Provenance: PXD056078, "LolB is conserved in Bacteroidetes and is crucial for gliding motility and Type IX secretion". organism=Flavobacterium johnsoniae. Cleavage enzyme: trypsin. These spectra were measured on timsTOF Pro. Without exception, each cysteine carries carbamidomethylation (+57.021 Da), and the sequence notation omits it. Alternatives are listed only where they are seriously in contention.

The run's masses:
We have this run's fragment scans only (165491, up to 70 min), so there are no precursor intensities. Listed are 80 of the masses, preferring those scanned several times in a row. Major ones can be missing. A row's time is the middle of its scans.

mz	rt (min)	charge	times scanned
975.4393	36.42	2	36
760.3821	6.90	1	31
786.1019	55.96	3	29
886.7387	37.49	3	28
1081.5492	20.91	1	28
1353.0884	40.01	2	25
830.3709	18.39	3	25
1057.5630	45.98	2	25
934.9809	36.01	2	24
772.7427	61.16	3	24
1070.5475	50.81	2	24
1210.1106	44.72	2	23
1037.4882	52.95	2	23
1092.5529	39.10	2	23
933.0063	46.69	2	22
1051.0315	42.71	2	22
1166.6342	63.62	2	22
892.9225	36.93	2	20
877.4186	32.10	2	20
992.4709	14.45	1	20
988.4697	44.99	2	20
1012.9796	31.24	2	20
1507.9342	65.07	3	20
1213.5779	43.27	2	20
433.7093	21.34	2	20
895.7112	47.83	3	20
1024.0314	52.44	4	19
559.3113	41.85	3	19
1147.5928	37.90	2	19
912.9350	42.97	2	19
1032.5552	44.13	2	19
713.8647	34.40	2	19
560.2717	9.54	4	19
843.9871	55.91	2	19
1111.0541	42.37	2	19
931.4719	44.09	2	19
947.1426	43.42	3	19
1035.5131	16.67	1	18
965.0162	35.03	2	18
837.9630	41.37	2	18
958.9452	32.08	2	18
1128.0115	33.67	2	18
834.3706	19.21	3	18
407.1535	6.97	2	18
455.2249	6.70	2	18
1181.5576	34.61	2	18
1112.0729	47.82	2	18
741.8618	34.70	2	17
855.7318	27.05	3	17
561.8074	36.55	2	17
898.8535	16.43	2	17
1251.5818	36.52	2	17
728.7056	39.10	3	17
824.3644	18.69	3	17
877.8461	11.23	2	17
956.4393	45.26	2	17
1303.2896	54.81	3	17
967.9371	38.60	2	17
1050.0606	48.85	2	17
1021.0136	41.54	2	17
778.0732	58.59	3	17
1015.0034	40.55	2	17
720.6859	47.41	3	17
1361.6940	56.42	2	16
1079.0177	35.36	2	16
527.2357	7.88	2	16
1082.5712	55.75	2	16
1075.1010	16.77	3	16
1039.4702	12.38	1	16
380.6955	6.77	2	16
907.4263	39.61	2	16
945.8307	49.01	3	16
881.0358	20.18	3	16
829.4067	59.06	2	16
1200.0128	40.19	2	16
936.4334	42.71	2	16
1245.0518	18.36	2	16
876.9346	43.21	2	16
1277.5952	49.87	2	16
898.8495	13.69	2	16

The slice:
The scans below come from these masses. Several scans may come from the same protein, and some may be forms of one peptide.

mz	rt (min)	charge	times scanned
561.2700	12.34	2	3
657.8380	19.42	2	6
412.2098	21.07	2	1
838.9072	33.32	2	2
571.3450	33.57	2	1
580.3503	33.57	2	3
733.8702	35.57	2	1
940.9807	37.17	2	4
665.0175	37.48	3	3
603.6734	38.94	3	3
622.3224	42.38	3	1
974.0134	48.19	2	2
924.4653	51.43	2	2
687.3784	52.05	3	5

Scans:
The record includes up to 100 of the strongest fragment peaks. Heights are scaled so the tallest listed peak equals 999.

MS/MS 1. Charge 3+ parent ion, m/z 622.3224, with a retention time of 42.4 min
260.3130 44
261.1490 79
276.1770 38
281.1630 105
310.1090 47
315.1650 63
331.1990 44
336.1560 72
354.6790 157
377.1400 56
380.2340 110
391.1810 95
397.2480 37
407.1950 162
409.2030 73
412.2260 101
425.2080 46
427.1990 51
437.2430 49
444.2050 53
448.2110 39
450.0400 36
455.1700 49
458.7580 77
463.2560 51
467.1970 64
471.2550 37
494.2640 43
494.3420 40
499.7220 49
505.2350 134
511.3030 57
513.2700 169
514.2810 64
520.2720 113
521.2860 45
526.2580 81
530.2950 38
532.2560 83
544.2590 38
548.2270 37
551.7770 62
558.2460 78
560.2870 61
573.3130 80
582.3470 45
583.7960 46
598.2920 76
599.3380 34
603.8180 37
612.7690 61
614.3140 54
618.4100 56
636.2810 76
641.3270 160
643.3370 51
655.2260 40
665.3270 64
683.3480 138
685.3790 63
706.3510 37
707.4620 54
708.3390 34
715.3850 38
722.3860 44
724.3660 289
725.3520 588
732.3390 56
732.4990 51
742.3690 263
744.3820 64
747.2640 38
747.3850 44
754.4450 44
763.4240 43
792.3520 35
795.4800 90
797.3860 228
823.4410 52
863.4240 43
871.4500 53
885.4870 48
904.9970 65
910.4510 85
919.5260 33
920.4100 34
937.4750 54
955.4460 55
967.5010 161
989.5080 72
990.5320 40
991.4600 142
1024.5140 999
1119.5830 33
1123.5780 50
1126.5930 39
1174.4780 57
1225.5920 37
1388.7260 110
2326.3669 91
Annotated peaks:
m/z 1024.5140: y9
m/z 725.3520: b7-NH3
m/z 724.3660: b7-H2O
m/z 742.3690: b7
m/z 797.3860: y6
m/z 513.2700: b5
m/z 407.1950: y3
m/z 967.5010: y8
m/z 641.3270: b6
m/z 683.3480: y5
m/z 520.2720: y4
m/z 380.2340: b4-H2O
m/z 281.1630: b3-H2O
m/z 665.3270: y5-H2O
m/z 315.1650: internal TVGG
m/z 937.4750: b10-H2O
m/z 823.4410: b8-H2O
m/z 1123.5780: y10
m/z 603.8180: y11-H2O++
Best match: QAVVDQTVGGINYLMEK [almost certain, 99%]

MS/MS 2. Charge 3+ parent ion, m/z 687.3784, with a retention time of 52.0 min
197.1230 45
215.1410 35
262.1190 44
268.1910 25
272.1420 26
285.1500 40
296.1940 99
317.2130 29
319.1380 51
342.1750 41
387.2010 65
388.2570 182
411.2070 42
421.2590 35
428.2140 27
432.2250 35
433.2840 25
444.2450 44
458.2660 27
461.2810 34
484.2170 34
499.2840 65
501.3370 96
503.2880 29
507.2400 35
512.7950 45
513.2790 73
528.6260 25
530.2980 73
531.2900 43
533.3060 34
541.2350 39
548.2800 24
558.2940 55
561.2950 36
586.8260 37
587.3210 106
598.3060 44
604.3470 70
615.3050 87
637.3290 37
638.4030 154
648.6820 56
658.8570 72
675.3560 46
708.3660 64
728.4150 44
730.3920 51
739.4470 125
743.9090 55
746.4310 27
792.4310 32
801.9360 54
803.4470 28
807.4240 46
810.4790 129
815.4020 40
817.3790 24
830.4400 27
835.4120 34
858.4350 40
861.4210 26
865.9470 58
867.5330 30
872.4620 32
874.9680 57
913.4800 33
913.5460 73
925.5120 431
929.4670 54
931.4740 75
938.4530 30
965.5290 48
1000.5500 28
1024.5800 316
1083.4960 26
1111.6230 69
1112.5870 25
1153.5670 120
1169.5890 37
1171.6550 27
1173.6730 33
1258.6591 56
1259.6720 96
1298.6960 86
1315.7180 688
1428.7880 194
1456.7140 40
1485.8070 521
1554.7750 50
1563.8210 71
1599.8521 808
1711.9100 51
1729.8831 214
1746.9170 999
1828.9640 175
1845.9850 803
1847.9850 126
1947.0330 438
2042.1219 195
Annotated peaks:
m/z 1746.9170: y17
m/z 1599.8521: y16
m/z 1845.9850: y18
m/z 1315.7180: y13
m/z 1485.8070: y15
m/z 1947.0330: y19
m/z 925.5120: y9
m/z 1024.5800: y10
m/z 1729.8831: y17-NH3
m/z 1428.7880: y14
m/z 388.2570: y4
m/z 1828.9640: y18-NH3
m/z 638.4030: y6
m/z 810.4790: y8
m/z 739.4470: y7
m/z 296.1940: b3-H2O
m/z 501.3370: y5
m/z 615.3050: b6-NH3
m/z 1298.6960: y13-NH3
m/z 558.2940: b5-NH3
m/z 319.1380: internal FNG
m/z 512.7950: y10++
m/z 262.1190: internal FN
m/z 342.1750: internal NGLG
m/z 215.1410: b2
m/z 432.2250: internal FNGL
m/z 421.2590: internal HIAV
m/z 461.2810: b4
m/z 913.4800: b18-NH3++
m/z 872.4620: b17++
m/z 317.2130: y3
m/z 1171.6550: y11
m/z 433.2840: a4
Best match: ITVFNGLGSFVDATHIAVAK [almost certain, 99%]

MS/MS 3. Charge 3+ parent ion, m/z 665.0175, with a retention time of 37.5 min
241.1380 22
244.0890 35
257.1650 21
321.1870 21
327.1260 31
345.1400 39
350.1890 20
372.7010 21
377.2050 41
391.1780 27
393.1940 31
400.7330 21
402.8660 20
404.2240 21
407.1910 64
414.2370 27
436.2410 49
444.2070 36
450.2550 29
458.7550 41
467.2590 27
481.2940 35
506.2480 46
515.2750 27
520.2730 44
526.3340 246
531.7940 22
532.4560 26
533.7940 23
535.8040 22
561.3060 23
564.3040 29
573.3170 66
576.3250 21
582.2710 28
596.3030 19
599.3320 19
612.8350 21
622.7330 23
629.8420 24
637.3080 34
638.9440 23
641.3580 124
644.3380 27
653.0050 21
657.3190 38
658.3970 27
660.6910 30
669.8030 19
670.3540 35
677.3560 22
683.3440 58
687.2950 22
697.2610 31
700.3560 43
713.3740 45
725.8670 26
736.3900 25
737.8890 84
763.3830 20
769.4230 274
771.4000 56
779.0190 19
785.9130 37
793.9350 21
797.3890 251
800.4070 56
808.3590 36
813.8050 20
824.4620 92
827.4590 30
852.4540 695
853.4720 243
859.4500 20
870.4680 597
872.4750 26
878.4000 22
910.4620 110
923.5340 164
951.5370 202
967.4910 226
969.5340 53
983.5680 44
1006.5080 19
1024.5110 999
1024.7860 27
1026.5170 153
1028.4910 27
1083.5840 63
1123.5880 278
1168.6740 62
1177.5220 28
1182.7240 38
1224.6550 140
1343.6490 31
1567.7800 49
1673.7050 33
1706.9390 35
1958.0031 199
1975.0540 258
Against scan 1, this peptide measures about 128.09 Da heavier. Shared peaks include scan 1's y3, y4, y5, y6, y8, y9 and y10. Shifted by that mass: scan 1's b5 to 641.3580 (b6 here), b6 to 769.4230 (b7 here), b7 to 870.4680 (b8 here).
Annotated peaks:
m/z 1024.5110: y9
m/z 852.4540: b8-H2O
m/z 870.4680: b8
m/z 1123.5880: y10
m/z 769.4230: b7
m/z 797.3890: y6
m/z 526.3340: b5
m/z 967.4910: y8
m/z 951.5370: b9-H2O
m/z 641.3580: b6
m/z 910.4620: y7
m/z 407.1910: y3
m/z 1083.5840: b11
m/z 683.3440: y5
m/z 969.5340: b9
m/z 520.2730: y4
m/z 345.1400: internal DQT
m/z 444.2070: internal VDQT
m/z 321.1870: b6++
m/z 793.9350: b15++
m/z 257.1650: b2
m/z 859.4500: b16++
m/z 1006.5080: y9-H2O
Best match: KQAVVDQTVGGINYLMEK [almost certain, 99%]

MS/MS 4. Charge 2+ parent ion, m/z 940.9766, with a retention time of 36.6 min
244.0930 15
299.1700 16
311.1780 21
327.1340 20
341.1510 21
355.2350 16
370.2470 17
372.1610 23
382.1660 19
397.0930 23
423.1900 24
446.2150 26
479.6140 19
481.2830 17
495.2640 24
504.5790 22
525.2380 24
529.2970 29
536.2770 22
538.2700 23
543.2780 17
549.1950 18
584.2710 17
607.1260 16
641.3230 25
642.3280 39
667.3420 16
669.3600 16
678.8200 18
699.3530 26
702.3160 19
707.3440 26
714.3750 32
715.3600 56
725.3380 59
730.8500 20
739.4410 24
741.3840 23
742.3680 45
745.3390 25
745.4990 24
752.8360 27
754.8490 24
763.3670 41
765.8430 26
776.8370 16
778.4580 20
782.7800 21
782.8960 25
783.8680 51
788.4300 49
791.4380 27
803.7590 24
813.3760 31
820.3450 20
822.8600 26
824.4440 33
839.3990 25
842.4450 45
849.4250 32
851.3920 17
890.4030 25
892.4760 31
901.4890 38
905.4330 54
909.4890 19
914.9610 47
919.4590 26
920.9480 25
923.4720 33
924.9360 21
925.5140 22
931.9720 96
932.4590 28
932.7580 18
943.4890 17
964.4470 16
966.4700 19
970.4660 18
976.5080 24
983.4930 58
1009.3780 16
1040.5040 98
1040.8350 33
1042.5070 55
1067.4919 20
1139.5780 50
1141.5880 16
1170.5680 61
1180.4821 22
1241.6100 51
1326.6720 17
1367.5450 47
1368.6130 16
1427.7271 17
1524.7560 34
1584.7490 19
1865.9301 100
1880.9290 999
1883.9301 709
Relative to scan 1, this peptide measures about 15.99 Da heavier. Shared peaks include scan 1's b6 and b7. Moved by the same mass: that scan's y3 to 423.1900, y4 to 536.2770, y6 to 813.3760, y8 to 983.4930, y9 to 1040.5040.
Annotated peaks:
m/z 1880.9290: parent
m/z 1040.5040: y9
m/z 931.9720: parent-H2O++
m/z 725.3380: b7-NH3
m/z 983.4930: y8
m/z 1139.5780: y10
m/z 742.3680: b7
m/z 714.3750: a7
m/z 813.3760: y6
m/z 932.4590: parent-NH3++
m/z 641.3230: b6
m/z 782.8960: y14-H2O++
m/z 976.5080: y9-CH4SO
m/z 423.1900: y3
m/z 536.2770: y4
m/z 966.4700: y8-NH3
m/z 299.1700: b3
Best match: QAVVDQTVGGINYLM[Oxidation]EK [highly likely, 90%]

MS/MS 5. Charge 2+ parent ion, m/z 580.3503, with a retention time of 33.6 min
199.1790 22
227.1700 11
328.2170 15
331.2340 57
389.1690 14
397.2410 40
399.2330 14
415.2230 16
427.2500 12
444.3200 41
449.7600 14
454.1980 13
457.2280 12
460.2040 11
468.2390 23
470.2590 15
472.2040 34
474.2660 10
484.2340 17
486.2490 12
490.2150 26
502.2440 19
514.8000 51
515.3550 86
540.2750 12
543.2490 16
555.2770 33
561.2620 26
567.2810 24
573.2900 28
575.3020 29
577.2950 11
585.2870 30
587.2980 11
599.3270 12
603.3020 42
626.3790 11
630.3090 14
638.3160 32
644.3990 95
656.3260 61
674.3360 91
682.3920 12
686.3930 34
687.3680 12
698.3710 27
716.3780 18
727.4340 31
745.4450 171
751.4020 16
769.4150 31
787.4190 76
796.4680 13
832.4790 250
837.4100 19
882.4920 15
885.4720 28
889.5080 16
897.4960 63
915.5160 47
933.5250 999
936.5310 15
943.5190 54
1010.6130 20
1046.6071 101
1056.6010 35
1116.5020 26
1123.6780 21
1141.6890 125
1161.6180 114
Annotated peaks:
m/z 933.5250: y9
m/z 832.4790: y8
m/z 745.4450: y7
m/z 1046.6071: y10
m/z 644.3990: y6
m/z 515.3550: y5
m/z 331.2340: y3
m/z 514.8000: y10-H2O++
m/z 915.5160: y9-H2O
m/z 444.3200: y4
m/z 397.2410: b4-H2O
m/z 727.4340: y7-H2O
m/z 698.3710: b7-H2O
m/z 199.1790: a2
m/z 716.3780: b7
m/z 882.4920: b9-H2O
m/z 389.1690: internal STEA
m/z 626.3790: y6-H2O
Best match: IITSTEALALK [almost certain, 99%]

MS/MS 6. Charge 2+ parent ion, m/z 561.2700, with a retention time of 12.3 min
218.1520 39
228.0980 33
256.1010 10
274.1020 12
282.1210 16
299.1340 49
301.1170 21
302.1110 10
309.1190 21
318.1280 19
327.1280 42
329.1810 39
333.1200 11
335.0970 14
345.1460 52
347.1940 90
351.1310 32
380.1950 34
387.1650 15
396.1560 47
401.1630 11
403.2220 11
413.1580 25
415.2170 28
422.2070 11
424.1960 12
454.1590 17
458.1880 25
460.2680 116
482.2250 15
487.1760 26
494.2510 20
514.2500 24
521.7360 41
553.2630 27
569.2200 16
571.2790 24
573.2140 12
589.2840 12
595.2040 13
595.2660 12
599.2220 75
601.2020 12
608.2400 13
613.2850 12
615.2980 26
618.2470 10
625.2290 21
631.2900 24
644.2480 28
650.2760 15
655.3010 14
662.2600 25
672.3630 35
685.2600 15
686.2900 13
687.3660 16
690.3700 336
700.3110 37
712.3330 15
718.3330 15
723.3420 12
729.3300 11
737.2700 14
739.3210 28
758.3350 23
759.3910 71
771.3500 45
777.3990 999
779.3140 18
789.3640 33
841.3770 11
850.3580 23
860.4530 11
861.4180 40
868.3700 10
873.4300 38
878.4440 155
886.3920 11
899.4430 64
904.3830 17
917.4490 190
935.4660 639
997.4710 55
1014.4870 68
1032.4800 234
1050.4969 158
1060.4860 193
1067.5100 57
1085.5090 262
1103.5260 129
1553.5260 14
Annotated peaks:
m/z 777.3990: y7
m/z 935.4660: y9
m/z 690.3700: y6
m/z 1032.4800: y10-H2O
m/z 917.4490: y9-H2O
m/z 1050.4969: y10
m/z 878.4440: y8
m/z 460.2680: y4
m/z 347.1940: y3
m/z 759.3910: y7-H2O
m/z 345.1460: b4
m/z 327.1280: b4-H2O
m/z 861.4180: y8-NH3
m/z 329.1810: y3-H2O
m/z 218.1520: y2
m/z 672.3630: y6-H2O
m/z 380.1950: y7-H2O++
m/z 644.2480: b7-H2O
m/z 415.2170: internal TIEA
m/z 662.2600: b7
m/z 318.1280: internal TSE
m/z 904.3830: b9
m/z 274.1020: internal DGT
m/z 886.3920: b9-H2O
m/z 860.4530: y8-H2O
Best match: ADGTSETIEAK [almost certain, 99%]

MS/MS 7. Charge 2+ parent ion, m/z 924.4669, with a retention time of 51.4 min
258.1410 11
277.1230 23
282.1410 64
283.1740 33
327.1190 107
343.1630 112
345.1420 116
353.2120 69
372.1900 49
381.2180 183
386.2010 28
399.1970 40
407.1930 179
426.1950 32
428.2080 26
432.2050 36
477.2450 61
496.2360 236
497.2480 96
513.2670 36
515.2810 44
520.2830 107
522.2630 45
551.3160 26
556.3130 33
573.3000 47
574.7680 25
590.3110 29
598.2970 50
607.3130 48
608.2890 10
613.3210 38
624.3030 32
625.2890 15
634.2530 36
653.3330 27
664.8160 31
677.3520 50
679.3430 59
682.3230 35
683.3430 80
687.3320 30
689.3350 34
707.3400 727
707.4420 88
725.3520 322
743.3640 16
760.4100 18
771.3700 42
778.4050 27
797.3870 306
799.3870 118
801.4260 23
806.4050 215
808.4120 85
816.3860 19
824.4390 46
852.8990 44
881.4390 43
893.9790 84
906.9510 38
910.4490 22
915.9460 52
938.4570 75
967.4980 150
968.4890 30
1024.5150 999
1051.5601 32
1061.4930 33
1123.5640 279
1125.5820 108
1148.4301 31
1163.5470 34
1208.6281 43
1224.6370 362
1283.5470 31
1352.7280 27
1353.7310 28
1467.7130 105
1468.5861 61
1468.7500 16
Against scan 1, this peptide measures about 17.03 Da lighter. The peaks in common include scan 1's y3, y4, y5, y6, y8, y9 and y10. Shifted by that mass: that scan's b5 to 496.2360, b6 to 624.3030, b7 to 725.3520.
Annotated peaks:
m/z 1024.5150: y9
m/z 707.3400: b7-H2O
m/z 1224.6370: y11
m/z 725.3520: b7
m/z 797.3870: y6
m/z 1123.5640: y10
m/z 496.2360: b5
m/z 806.4050: b8-H2O
m/z 381.2180: b4
m/z 407.1930: y3
m/z 967.4980: y8
m/z 345.1420: internal DQT
m/z 343.1630: internal VDQ
m/z 520.2830: y4
m/z 1467.7130: y13
m/z 683.3430: y5
m/z 938.4570: b10
m/z 282.1410: b3
m/z 915.9460: parent-NH3++
m/z 824.4390: y15-H2O++
m/z 881.4390: b9
m/z 1051.5601: b11
m/z 624.3030: b6
m/z 386.2010: internal QTVG
m/z 258.1410: y2-H2O
Best match: [Gln->pyro-Glu]-QAVVDQTVGGINYLMEK [almost certain, 99%]

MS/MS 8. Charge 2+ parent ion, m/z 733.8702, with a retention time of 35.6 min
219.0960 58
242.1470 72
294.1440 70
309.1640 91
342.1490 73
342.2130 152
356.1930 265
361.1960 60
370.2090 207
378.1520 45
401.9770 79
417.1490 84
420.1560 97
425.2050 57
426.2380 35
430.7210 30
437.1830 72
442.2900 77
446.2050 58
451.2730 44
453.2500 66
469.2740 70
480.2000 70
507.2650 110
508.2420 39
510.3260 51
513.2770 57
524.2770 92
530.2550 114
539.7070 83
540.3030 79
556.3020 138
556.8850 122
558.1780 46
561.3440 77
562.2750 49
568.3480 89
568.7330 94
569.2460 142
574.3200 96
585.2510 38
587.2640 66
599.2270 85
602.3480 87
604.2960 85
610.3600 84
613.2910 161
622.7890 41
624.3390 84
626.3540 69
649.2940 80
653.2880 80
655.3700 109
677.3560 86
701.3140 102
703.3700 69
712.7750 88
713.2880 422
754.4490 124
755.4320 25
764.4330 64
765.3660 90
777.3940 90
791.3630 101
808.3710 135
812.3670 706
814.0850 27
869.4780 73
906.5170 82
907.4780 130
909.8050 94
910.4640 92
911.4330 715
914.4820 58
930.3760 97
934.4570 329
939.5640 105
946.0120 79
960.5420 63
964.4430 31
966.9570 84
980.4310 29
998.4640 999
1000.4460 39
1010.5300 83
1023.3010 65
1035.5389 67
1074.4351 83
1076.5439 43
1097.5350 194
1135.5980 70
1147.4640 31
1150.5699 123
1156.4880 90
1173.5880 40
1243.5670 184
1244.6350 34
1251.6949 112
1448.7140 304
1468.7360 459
Annotated peaks:
m/z 998.4640: y8
m/z 911.4330: y7
m/z 812.3670: y6
m/z 713.2880: y5
m/z 356.1930: internal GAQV
m/z 370.2090: b4
m/z 1097.5350: y9
m/z 613.2910: y10++
m/z 342.2130: a4
m/z 556.3020: b6
m/z 754.4490: b8
m/z 655.3700: b7
m/z 420.1560: y3-NH3
m/z 604.2960: y10-H2O++
m/z 649.2940: y5-CH4SO
m/z 437.1830: y3
m/z 242.1470: b3
m/z 469.2740: b5
m/z 451.2730: b5-H2O
m/z 980.4310: y8-H2O
Best match: LGAQVSVVEFM[Oxidation]DR [almost certain, 99%]

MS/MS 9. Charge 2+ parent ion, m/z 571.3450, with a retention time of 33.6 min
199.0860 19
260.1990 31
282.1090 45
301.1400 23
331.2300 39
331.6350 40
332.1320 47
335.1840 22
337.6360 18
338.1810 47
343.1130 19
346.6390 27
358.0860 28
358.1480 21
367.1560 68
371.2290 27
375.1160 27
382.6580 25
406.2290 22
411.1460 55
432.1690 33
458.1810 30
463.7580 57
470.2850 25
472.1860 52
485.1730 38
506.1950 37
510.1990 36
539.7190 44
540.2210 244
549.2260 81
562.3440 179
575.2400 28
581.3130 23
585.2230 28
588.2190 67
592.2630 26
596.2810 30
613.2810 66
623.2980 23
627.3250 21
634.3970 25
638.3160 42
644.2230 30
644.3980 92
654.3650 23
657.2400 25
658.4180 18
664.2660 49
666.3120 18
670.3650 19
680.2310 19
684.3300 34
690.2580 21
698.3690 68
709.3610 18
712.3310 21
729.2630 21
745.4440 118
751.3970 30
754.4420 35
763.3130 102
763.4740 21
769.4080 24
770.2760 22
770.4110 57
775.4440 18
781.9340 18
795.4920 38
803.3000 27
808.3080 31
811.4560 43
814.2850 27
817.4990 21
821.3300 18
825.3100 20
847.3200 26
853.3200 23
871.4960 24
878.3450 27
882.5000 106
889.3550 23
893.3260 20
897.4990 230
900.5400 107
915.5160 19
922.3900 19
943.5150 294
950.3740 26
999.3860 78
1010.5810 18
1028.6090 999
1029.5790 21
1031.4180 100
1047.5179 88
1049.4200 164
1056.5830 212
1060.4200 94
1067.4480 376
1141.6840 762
Relative to scan 5, the neutral mass is about 18.01 Da lighter. Shared peaks include scan 5's y3, y6 and y7. Moved by the same mass: scan 5's b7 to 698.3690, y9 to 915.5160, y10 to 1028.6090.
Annotated peaks:
m/z 1028.6090: y10
m/z 1141.6840: parent
m/z 897.4990: y9-H2O
m/z 562.3440: parent-H2O++
m/z 745.4440: y7
m/z 882.5000: b9
m/z 644.3980: y6
m/z 698.3690: b7
m/z 811.4560: b8
m/z 331.2300: y3
m/z 260.1990: y2
m/z 627.3250: b6
m/z 915.5160: y9
m/z 1010.5810: y10-H2O
Best match: IIT[Dehydrated]STEALALK [about even, 50%]; else IITS[Dehydrated]TEALALK [about even, 40%]
Localization is not certain.

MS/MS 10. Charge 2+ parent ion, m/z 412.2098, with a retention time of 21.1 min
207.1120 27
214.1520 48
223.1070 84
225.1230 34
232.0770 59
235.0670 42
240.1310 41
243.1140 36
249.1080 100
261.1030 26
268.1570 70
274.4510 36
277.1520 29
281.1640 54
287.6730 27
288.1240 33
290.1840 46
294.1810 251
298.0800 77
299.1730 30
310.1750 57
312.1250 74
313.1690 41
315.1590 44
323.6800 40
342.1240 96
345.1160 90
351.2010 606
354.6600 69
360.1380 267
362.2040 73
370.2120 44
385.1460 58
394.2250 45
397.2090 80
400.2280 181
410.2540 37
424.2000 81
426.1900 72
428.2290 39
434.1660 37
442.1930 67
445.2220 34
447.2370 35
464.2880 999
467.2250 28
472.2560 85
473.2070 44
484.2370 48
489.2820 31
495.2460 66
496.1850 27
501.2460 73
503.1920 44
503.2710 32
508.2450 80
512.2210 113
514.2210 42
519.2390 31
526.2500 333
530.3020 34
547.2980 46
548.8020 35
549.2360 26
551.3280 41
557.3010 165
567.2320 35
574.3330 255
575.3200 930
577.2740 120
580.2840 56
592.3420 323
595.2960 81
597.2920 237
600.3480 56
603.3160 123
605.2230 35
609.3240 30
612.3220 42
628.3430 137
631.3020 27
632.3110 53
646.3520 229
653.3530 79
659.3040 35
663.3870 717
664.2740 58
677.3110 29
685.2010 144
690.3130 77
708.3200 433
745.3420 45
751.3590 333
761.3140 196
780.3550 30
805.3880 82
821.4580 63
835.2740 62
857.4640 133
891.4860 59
Annotated peaks:
m/z 464.2880: y4
m/z 575.3200: y5-NH3
m/z 663.3870: y6
m/z 351.2010: y3
m/z 592.3420: y5
m/z 360.1380: b3
m/z 294.1810: y2
m/z 646.3520: y6-NH3
m/z 512.2210: b5-H2O
m/z 342.1240: b3-H2O
m/z 232.0770: b2
m/z 370.2120: internal AQLG
m/z 323.6800: y6-NH3++
m/z 659.3040: b6-H2O
m/z 299.1730: internal QLG
m/z 677.3110: b6
m/z 277.1520: y2-NH3
Best match: CAQLGFK [almost certain, 99%]

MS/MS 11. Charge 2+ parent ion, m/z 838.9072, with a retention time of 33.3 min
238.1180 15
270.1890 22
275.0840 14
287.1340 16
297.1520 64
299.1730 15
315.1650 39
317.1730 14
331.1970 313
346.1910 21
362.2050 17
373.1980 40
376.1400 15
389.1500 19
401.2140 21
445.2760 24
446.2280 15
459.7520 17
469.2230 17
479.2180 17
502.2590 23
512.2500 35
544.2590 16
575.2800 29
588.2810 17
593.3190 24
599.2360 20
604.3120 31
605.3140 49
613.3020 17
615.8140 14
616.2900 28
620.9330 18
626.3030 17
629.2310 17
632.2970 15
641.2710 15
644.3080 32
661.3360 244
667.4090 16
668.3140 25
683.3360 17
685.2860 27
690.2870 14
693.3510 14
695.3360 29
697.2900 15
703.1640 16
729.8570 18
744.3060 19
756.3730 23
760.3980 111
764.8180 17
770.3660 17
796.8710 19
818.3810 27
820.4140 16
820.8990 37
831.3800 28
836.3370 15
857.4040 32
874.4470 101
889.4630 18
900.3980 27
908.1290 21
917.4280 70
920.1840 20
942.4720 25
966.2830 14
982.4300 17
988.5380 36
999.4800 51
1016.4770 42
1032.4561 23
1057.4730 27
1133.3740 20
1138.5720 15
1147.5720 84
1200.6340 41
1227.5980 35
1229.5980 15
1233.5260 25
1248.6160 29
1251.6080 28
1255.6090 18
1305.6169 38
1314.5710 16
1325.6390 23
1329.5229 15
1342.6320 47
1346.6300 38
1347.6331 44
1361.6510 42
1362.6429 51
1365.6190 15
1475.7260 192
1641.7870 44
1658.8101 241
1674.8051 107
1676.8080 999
Annotated peaks:
m/z 1676.8080: parent
m/z 331.1970: y3
m/z 661.3360: y6
m/z 1475.7260: y14
m/z 760.3980: y7
m/z 874.4470: y8
m/z 1147.5720: y10
m/z 917.4280: b9
m/z 297.1520: b3-H2O
m/z 1362.6429: y13
m/z 1347.6331: b13 M+1
m/z 1016.4770: b10
m/z 315.1650: b3
m/z 1305.6169: y12
m/z 1346.6300: b13
m/z 512.2500: b6-H2O
m/z 644.3080: y6-NH3
m/z 857.4040: y8-NH3
m/z 604.3120: y5
m/z 1248.6160: y11
m/z 616.2900: y11-NH3++
m/z 900.3980: b9-NH3
m/z 1233.5260: b12
m/z 729.8570: y14-NH3++
m/z 690.2870: b7
m/z 615.8140: y11-H2O++
Best match: NSLGGTCLNVGCIPSK [almost certain, 99%]

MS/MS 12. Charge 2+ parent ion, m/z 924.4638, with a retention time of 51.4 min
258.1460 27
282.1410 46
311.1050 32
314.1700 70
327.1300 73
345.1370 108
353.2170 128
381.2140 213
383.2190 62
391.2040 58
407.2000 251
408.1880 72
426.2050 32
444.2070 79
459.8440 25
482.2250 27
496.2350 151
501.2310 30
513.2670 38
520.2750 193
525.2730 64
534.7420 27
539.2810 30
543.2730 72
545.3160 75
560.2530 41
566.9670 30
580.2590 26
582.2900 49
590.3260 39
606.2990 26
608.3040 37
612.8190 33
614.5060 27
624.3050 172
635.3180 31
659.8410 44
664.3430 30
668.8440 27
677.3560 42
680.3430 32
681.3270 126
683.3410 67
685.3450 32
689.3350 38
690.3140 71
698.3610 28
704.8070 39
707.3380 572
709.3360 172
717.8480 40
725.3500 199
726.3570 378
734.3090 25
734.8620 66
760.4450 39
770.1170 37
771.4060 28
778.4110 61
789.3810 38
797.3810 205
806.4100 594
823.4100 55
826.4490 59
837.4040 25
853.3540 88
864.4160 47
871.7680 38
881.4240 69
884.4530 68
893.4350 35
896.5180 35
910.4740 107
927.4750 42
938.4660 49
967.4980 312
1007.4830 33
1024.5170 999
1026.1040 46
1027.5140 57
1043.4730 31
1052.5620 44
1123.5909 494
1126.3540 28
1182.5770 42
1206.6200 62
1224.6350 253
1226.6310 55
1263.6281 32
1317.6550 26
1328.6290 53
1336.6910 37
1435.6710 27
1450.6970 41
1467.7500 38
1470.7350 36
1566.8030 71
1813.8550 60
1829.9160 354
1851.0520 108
Same precursor as scan 7 and at about the same time. Shared peaks include scan 7's b10, y3, y4, y5, y6, y8, y9 and y11.
Annotated peaks:
m/z 1024.5170: y9
m/z 806.4100: b8-H2O
m/z 707.3380: b7-H2O
m/z 1123.5909: y10
m/z 967.4980: y8
m/z 1224.6350: y11
m/z 407.2000: y3
m/z 381.2140: b4
m/z 797.3810: y6
m/z 725.3500: b7
m/z 520.2750: y4
m/z 624.3050: b6
m/z 496.2350: b5
m/z 353.2170: a4
m/z 910.4740: y7
m/z 444.2070: internal VDQT
m/z 1566.8030: y14
m/z 314.1700: internal VVD
m/z 881.4240: b9
m/z 683.3410: y5
m/z 1206.6200: y11-H2O
m/z 1328.6290: b13
m/z 938.4660: b10
m/z 864.4160: b9-NH3
m/z 282.1410: b3
m/z 1450.6970: y13-NH3
m/z 893.4350: y7-NH3
m/z 612.8190: y11++
m/z 1007.4830: y9-NH3
m/z 258.1460: y2-H2O
m/z 606.2990: b6-H2O
Best match: [Gln->pyro-Glu]-QAVVDQTVGGINYLMEK [almost certain, 99%]

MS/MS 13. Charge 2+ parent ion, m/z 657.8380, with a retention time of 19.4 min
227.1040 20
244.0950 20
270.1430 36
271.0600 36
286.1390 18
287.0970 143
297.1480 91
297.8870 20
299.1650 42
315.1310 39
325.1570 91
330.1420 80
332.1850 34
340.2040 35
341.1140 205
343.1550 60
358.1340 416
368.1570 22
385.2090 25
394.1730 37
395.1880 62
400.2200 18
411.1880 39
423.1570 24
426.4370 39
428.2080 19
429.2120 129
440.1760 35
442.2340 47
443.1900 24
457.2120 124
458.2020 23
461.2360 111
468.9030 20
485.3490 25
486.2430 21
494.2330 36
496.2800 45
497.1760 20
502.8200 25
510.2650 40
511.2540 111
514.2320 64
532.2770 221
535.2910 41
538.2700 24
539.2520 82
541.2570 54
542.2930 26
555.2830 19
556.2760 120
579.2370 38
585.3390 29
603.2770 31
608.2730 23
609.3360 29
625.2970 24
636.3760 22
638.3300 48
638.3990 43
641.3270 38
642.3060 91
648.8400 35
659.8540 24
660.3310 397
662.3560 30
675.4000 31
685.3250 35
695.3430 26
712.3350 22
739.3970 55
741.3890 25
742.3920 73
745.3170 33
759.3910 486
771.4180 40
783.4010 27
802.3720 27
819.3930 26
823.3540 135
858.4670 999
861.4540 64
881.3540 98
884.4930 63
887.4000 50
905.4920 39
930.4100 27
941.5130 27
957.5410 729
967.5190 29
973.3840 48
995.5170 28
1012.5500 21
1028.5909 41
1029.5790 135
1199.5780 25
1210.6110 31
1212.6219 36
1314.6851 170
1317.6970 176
Annotated peaks:
m/z 858.4670: y8
m/z 957.5410: y9
m/z 759.3910: y7
m/z 358.1340: b4
m/z 660.3310: y6
m/z 532.2770: y5
m/z 341.1140: b4-NH3
m/z 287.0970: b3
m/z 429.2120: a5
m/z 457.2120: b5
m/z 556.2760: b6
m/z 461.2360: y4
m/z 539.2520: b6-NH3
m/z 330.1420: a4
m/z 1028.5909: y10
m/z 315.1310: internal AEN
m/z 648.8400: parent-H2O++
m/z 440.1760: b5-NH3
m/z 783.4010: b8
m/z 741.3890: y7-H2O
m/z 385.2090: internal DAVV
m/z 443.1900: internal QAEN
m/z 538.2700: b6-H2O
m/z 244.0950: internal EN
m/z 286.1390: internal DAV
Best match: NGDAVVVQAENAK [almost certain, 99%]

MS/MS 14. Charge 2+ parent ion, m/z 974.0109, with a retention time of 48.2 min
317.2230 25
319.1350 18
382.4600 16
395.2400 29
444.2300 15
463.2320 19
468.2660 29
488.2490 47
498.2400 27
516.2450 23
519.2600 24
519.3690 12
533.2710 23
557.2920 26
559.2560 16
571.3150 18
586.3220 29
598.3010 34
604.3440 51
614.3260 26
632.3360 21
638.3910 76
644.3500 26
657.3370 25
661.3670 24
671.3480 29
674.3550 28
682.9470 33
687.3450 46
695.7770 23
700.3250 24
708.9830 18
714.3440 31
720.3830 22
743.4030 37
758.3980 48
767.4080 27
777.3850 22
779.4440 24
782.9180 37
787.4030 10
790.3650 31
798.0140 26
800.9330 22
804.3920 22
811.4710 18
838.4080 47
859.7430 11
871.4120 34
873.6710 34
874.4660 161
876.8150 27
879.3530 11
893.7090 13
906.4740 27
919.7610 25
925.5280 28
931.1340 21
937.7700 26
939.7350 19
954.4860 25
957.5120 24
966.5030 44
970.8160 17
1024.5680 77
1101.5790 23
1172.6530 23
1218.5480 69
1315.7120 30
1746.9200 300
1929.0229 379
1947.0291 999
Compared with scan 2, this peptide measures about 113.11 Da lighter. Shared peaks include scan 2's y6, y9, y10, y13 and y17.
Annotated peaks:
m/z 1947.0291: parent
m/z 1746.9200: y17
m/z 1024.5680: y10
m/z 638.3910: y6
m/z 604.3440: a6
m/z 758.3980: b8-H2O
m/z 743.4030: y15++
m/z 1315.7120: y13
m/z 586.3220: y11++
m/z 671.3480: b7-H2O
m/z 925.5280: y9
m/z 614.3260: b6-H2O
m/z 317.2230: y3
m/z 519.2600: b5
m/z 632.3360: b6
m/z 444.2300: b4-H2O
Best match: TVFNGLGSFVDATHIAVAK [highly likely, 90%]

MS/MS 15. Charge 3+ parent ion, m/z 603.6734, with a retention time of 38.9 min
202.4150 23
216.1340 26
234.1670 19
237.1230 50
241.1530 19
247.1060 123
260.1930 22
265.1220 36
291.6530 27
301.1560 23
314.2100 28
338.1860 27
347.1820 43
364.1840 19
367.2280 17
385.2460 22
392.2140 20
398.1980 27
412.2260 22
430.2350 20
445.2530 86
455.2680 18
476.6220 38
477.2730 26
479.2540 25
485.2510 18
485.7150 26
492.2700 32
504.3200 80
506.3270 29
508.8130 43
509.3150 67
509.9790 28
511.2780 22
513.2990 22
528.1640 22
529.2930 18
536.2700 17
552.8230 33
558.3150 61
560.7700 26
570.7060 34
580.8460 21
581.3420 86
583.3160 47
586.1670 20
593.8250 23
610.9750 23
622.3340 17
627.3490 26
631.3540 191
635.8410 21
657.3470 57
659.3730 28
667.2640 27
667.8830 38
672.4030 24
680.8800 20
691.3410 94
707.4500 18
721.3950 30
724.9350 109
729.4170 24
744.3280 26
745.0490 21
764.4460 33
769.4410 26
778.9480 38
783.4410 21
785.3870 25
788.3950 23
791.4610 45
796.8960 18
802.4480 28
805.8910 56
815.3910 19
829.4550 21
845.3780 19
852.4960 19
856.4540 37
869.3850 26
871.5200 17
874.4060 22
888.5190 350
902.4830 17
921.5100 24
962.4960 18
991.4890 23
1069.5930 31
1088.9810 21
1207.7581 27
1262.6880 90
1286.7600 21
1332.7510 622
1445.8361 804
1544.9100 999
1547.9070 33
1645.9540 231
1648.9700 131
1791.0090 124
Annotated peaks:
m/z 1544.9100: y15
m/z 1445.8361: y14
m/z 1332.7510: y13
m/z 888.5190: y8
m/z 1645.9540: y16
m/z 631.3540: y12++
m/z 247.1060: b2-H2O
m/z 504.3200: y4
m/z 237.1230: a2
m/z 791.4610: y7
m/z 508.8130: y9++
m/z 265.1220: b2
m/z 764.4460: y15-NH3++
m/z 314.2100: internal TVI
m/z 477.2730: b4
m/z 216.1340: internal SK
m/z 921.5100: b9
m/z 260.1930: y2
m/z 385.2460: internal TVIA
m/z 580.8460: y11++
m/z 364.1840: b3
Best match: YTVIATGSKPSSLPFIK [almost certain, 99%]

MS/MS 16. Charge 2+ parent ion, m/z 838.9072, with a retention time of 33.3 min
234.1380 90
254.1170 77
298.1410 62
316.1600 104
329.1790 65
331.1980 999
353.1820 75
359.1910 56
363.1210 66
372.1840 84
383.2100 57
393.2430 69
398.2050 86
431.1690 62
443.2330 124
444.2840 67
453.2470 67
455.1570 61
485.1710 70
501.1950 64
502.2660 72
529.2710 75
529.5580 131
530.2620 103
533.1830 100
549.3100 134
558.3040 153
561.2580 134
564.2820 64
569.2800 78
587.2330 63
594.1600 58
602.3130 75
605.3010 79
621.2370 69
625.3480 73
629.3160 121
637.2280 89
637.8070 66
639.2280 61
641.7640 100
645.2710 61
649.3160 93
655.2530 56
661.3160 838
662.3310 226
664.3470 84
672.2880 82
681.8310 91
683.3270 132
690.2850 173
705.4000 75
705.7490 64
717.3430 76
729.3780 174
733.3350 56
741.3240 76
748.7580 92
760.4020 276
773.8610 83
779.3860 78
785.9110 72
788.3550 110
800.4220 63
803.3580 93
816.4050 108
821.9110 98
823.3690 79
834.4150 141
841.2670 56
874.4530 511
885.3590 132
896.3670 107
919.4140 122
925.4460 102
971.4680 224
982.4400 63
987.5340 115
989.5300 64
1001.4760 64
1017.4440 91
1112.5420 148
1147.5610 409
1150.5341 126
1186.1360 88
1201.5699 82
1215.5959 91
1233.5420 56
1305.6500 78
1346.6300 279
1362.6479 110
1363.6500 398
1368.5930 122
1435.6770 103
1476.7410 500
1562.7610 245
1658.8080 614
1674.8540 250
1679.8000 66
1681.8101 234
The same precursor as scan 11 and at about the same time. Recurring here: that scan's b7, b12, b13, y3, y7, y8, y10 and y13.
Annotated peaks:
m/z 331.1980: y3
m/z 874.4530: y8
m/z 1147.5610: y10
m/z 1346.6300: b13
m/z 760.4020: y7
m/z 1562.7610: y15
m/z 729.3780: y14-H2O++
m/z 690.2850: b7
m/z 987.5340: y9
m/z 1362.6479: y13
m/z 530.2620: b6
m/z 803.3580: b8
m/z 681.8310: y13++
m/z 372.1840: b4
m/z 672.2880: b7-H2O
m/z 1305.6500: y12
m/z 502.2660: a6
m/z 444.2840: y4
m/z 298.1410: b3-NH3
m/z 431.1690: internal NVGC
m/z 1233.5420: b12
Best match: NSLGGTCLNVGCIPSK [almost certain, 99%]

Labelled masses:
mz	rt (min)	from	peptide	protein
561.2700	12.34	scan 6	ADGTSETIEAK	Dihydrolipoyl dehydrogenase (A5FI10)
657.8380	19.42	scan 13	NGDAVVVQAENAK	Dihydrolipoyl dehydrogenase (A5FI10)
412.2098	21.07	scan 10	CAQLGFK	Dihydrolipoyl dehydrogenase (A5FI10)
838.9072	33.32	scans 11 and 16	NSLGGTCLNVGCIPSK	Dihydrolipoyl dehydrogenase (A5FI10)
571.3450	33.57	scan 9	IIT[Dehydrated]STEALALK (site uncertain)	Dihydrolipoyl dehydrogenase (A5FI10)
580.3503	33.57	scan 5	IITSTEALALK	Dihydrolipoyl dehydrogenase (A5FI10)
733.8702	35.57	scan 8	LGAQVSVVEFM[Oxidation]DR	Dihydrolipoyl dehydrogenase (A5FI10)
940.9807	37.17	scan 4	QAVVDQTVGGINYLM[Oxidation]EK	Dihydrolipoyl dehydrogenase (A5FI10)
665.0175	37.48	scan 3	KQAVVDQTVGGINYLMEK	Dihydrolipoyl dehydrogenase (A5FI10)
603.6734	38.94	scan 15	YTVIATGSKPSSLPFIK	Dihydrolipoyl dehydrogenase (A5FI10)
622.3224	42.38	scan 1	QAVVDQTVGGINYLMEK	Dihydrolipoyl dehydrogenase (A5FI10)
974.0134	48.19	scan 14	TVFNGLGSFVDATHIAVAK	Dihydrolipoyl dehydrogenase (A5FI10)
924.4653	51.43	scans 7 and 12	[Gln->pyro-Glu]-QAVVDQTVGGINYLMEK	Dihydrolipoyl dehydrogenase (A5FI10)
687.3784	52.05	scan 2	ITVFNGLGSFVDATHIAVAK	Dihydrolipoyl dehydrogenase (A5FI10)

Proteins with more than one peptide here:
- Scans 1, 2, 3, 4, 5, 6, 7, 8, 9, 10, 11, 12, 13, 14, 15 and 16: 11 peptides of Dihydrolipoyl dehydrogenase (Fjoh_2133, A5FI10). These scans cover residues 22-28, 36-51, 88-105, 108-155, 161-171, 196-208 and 244-256 of its 467 residues.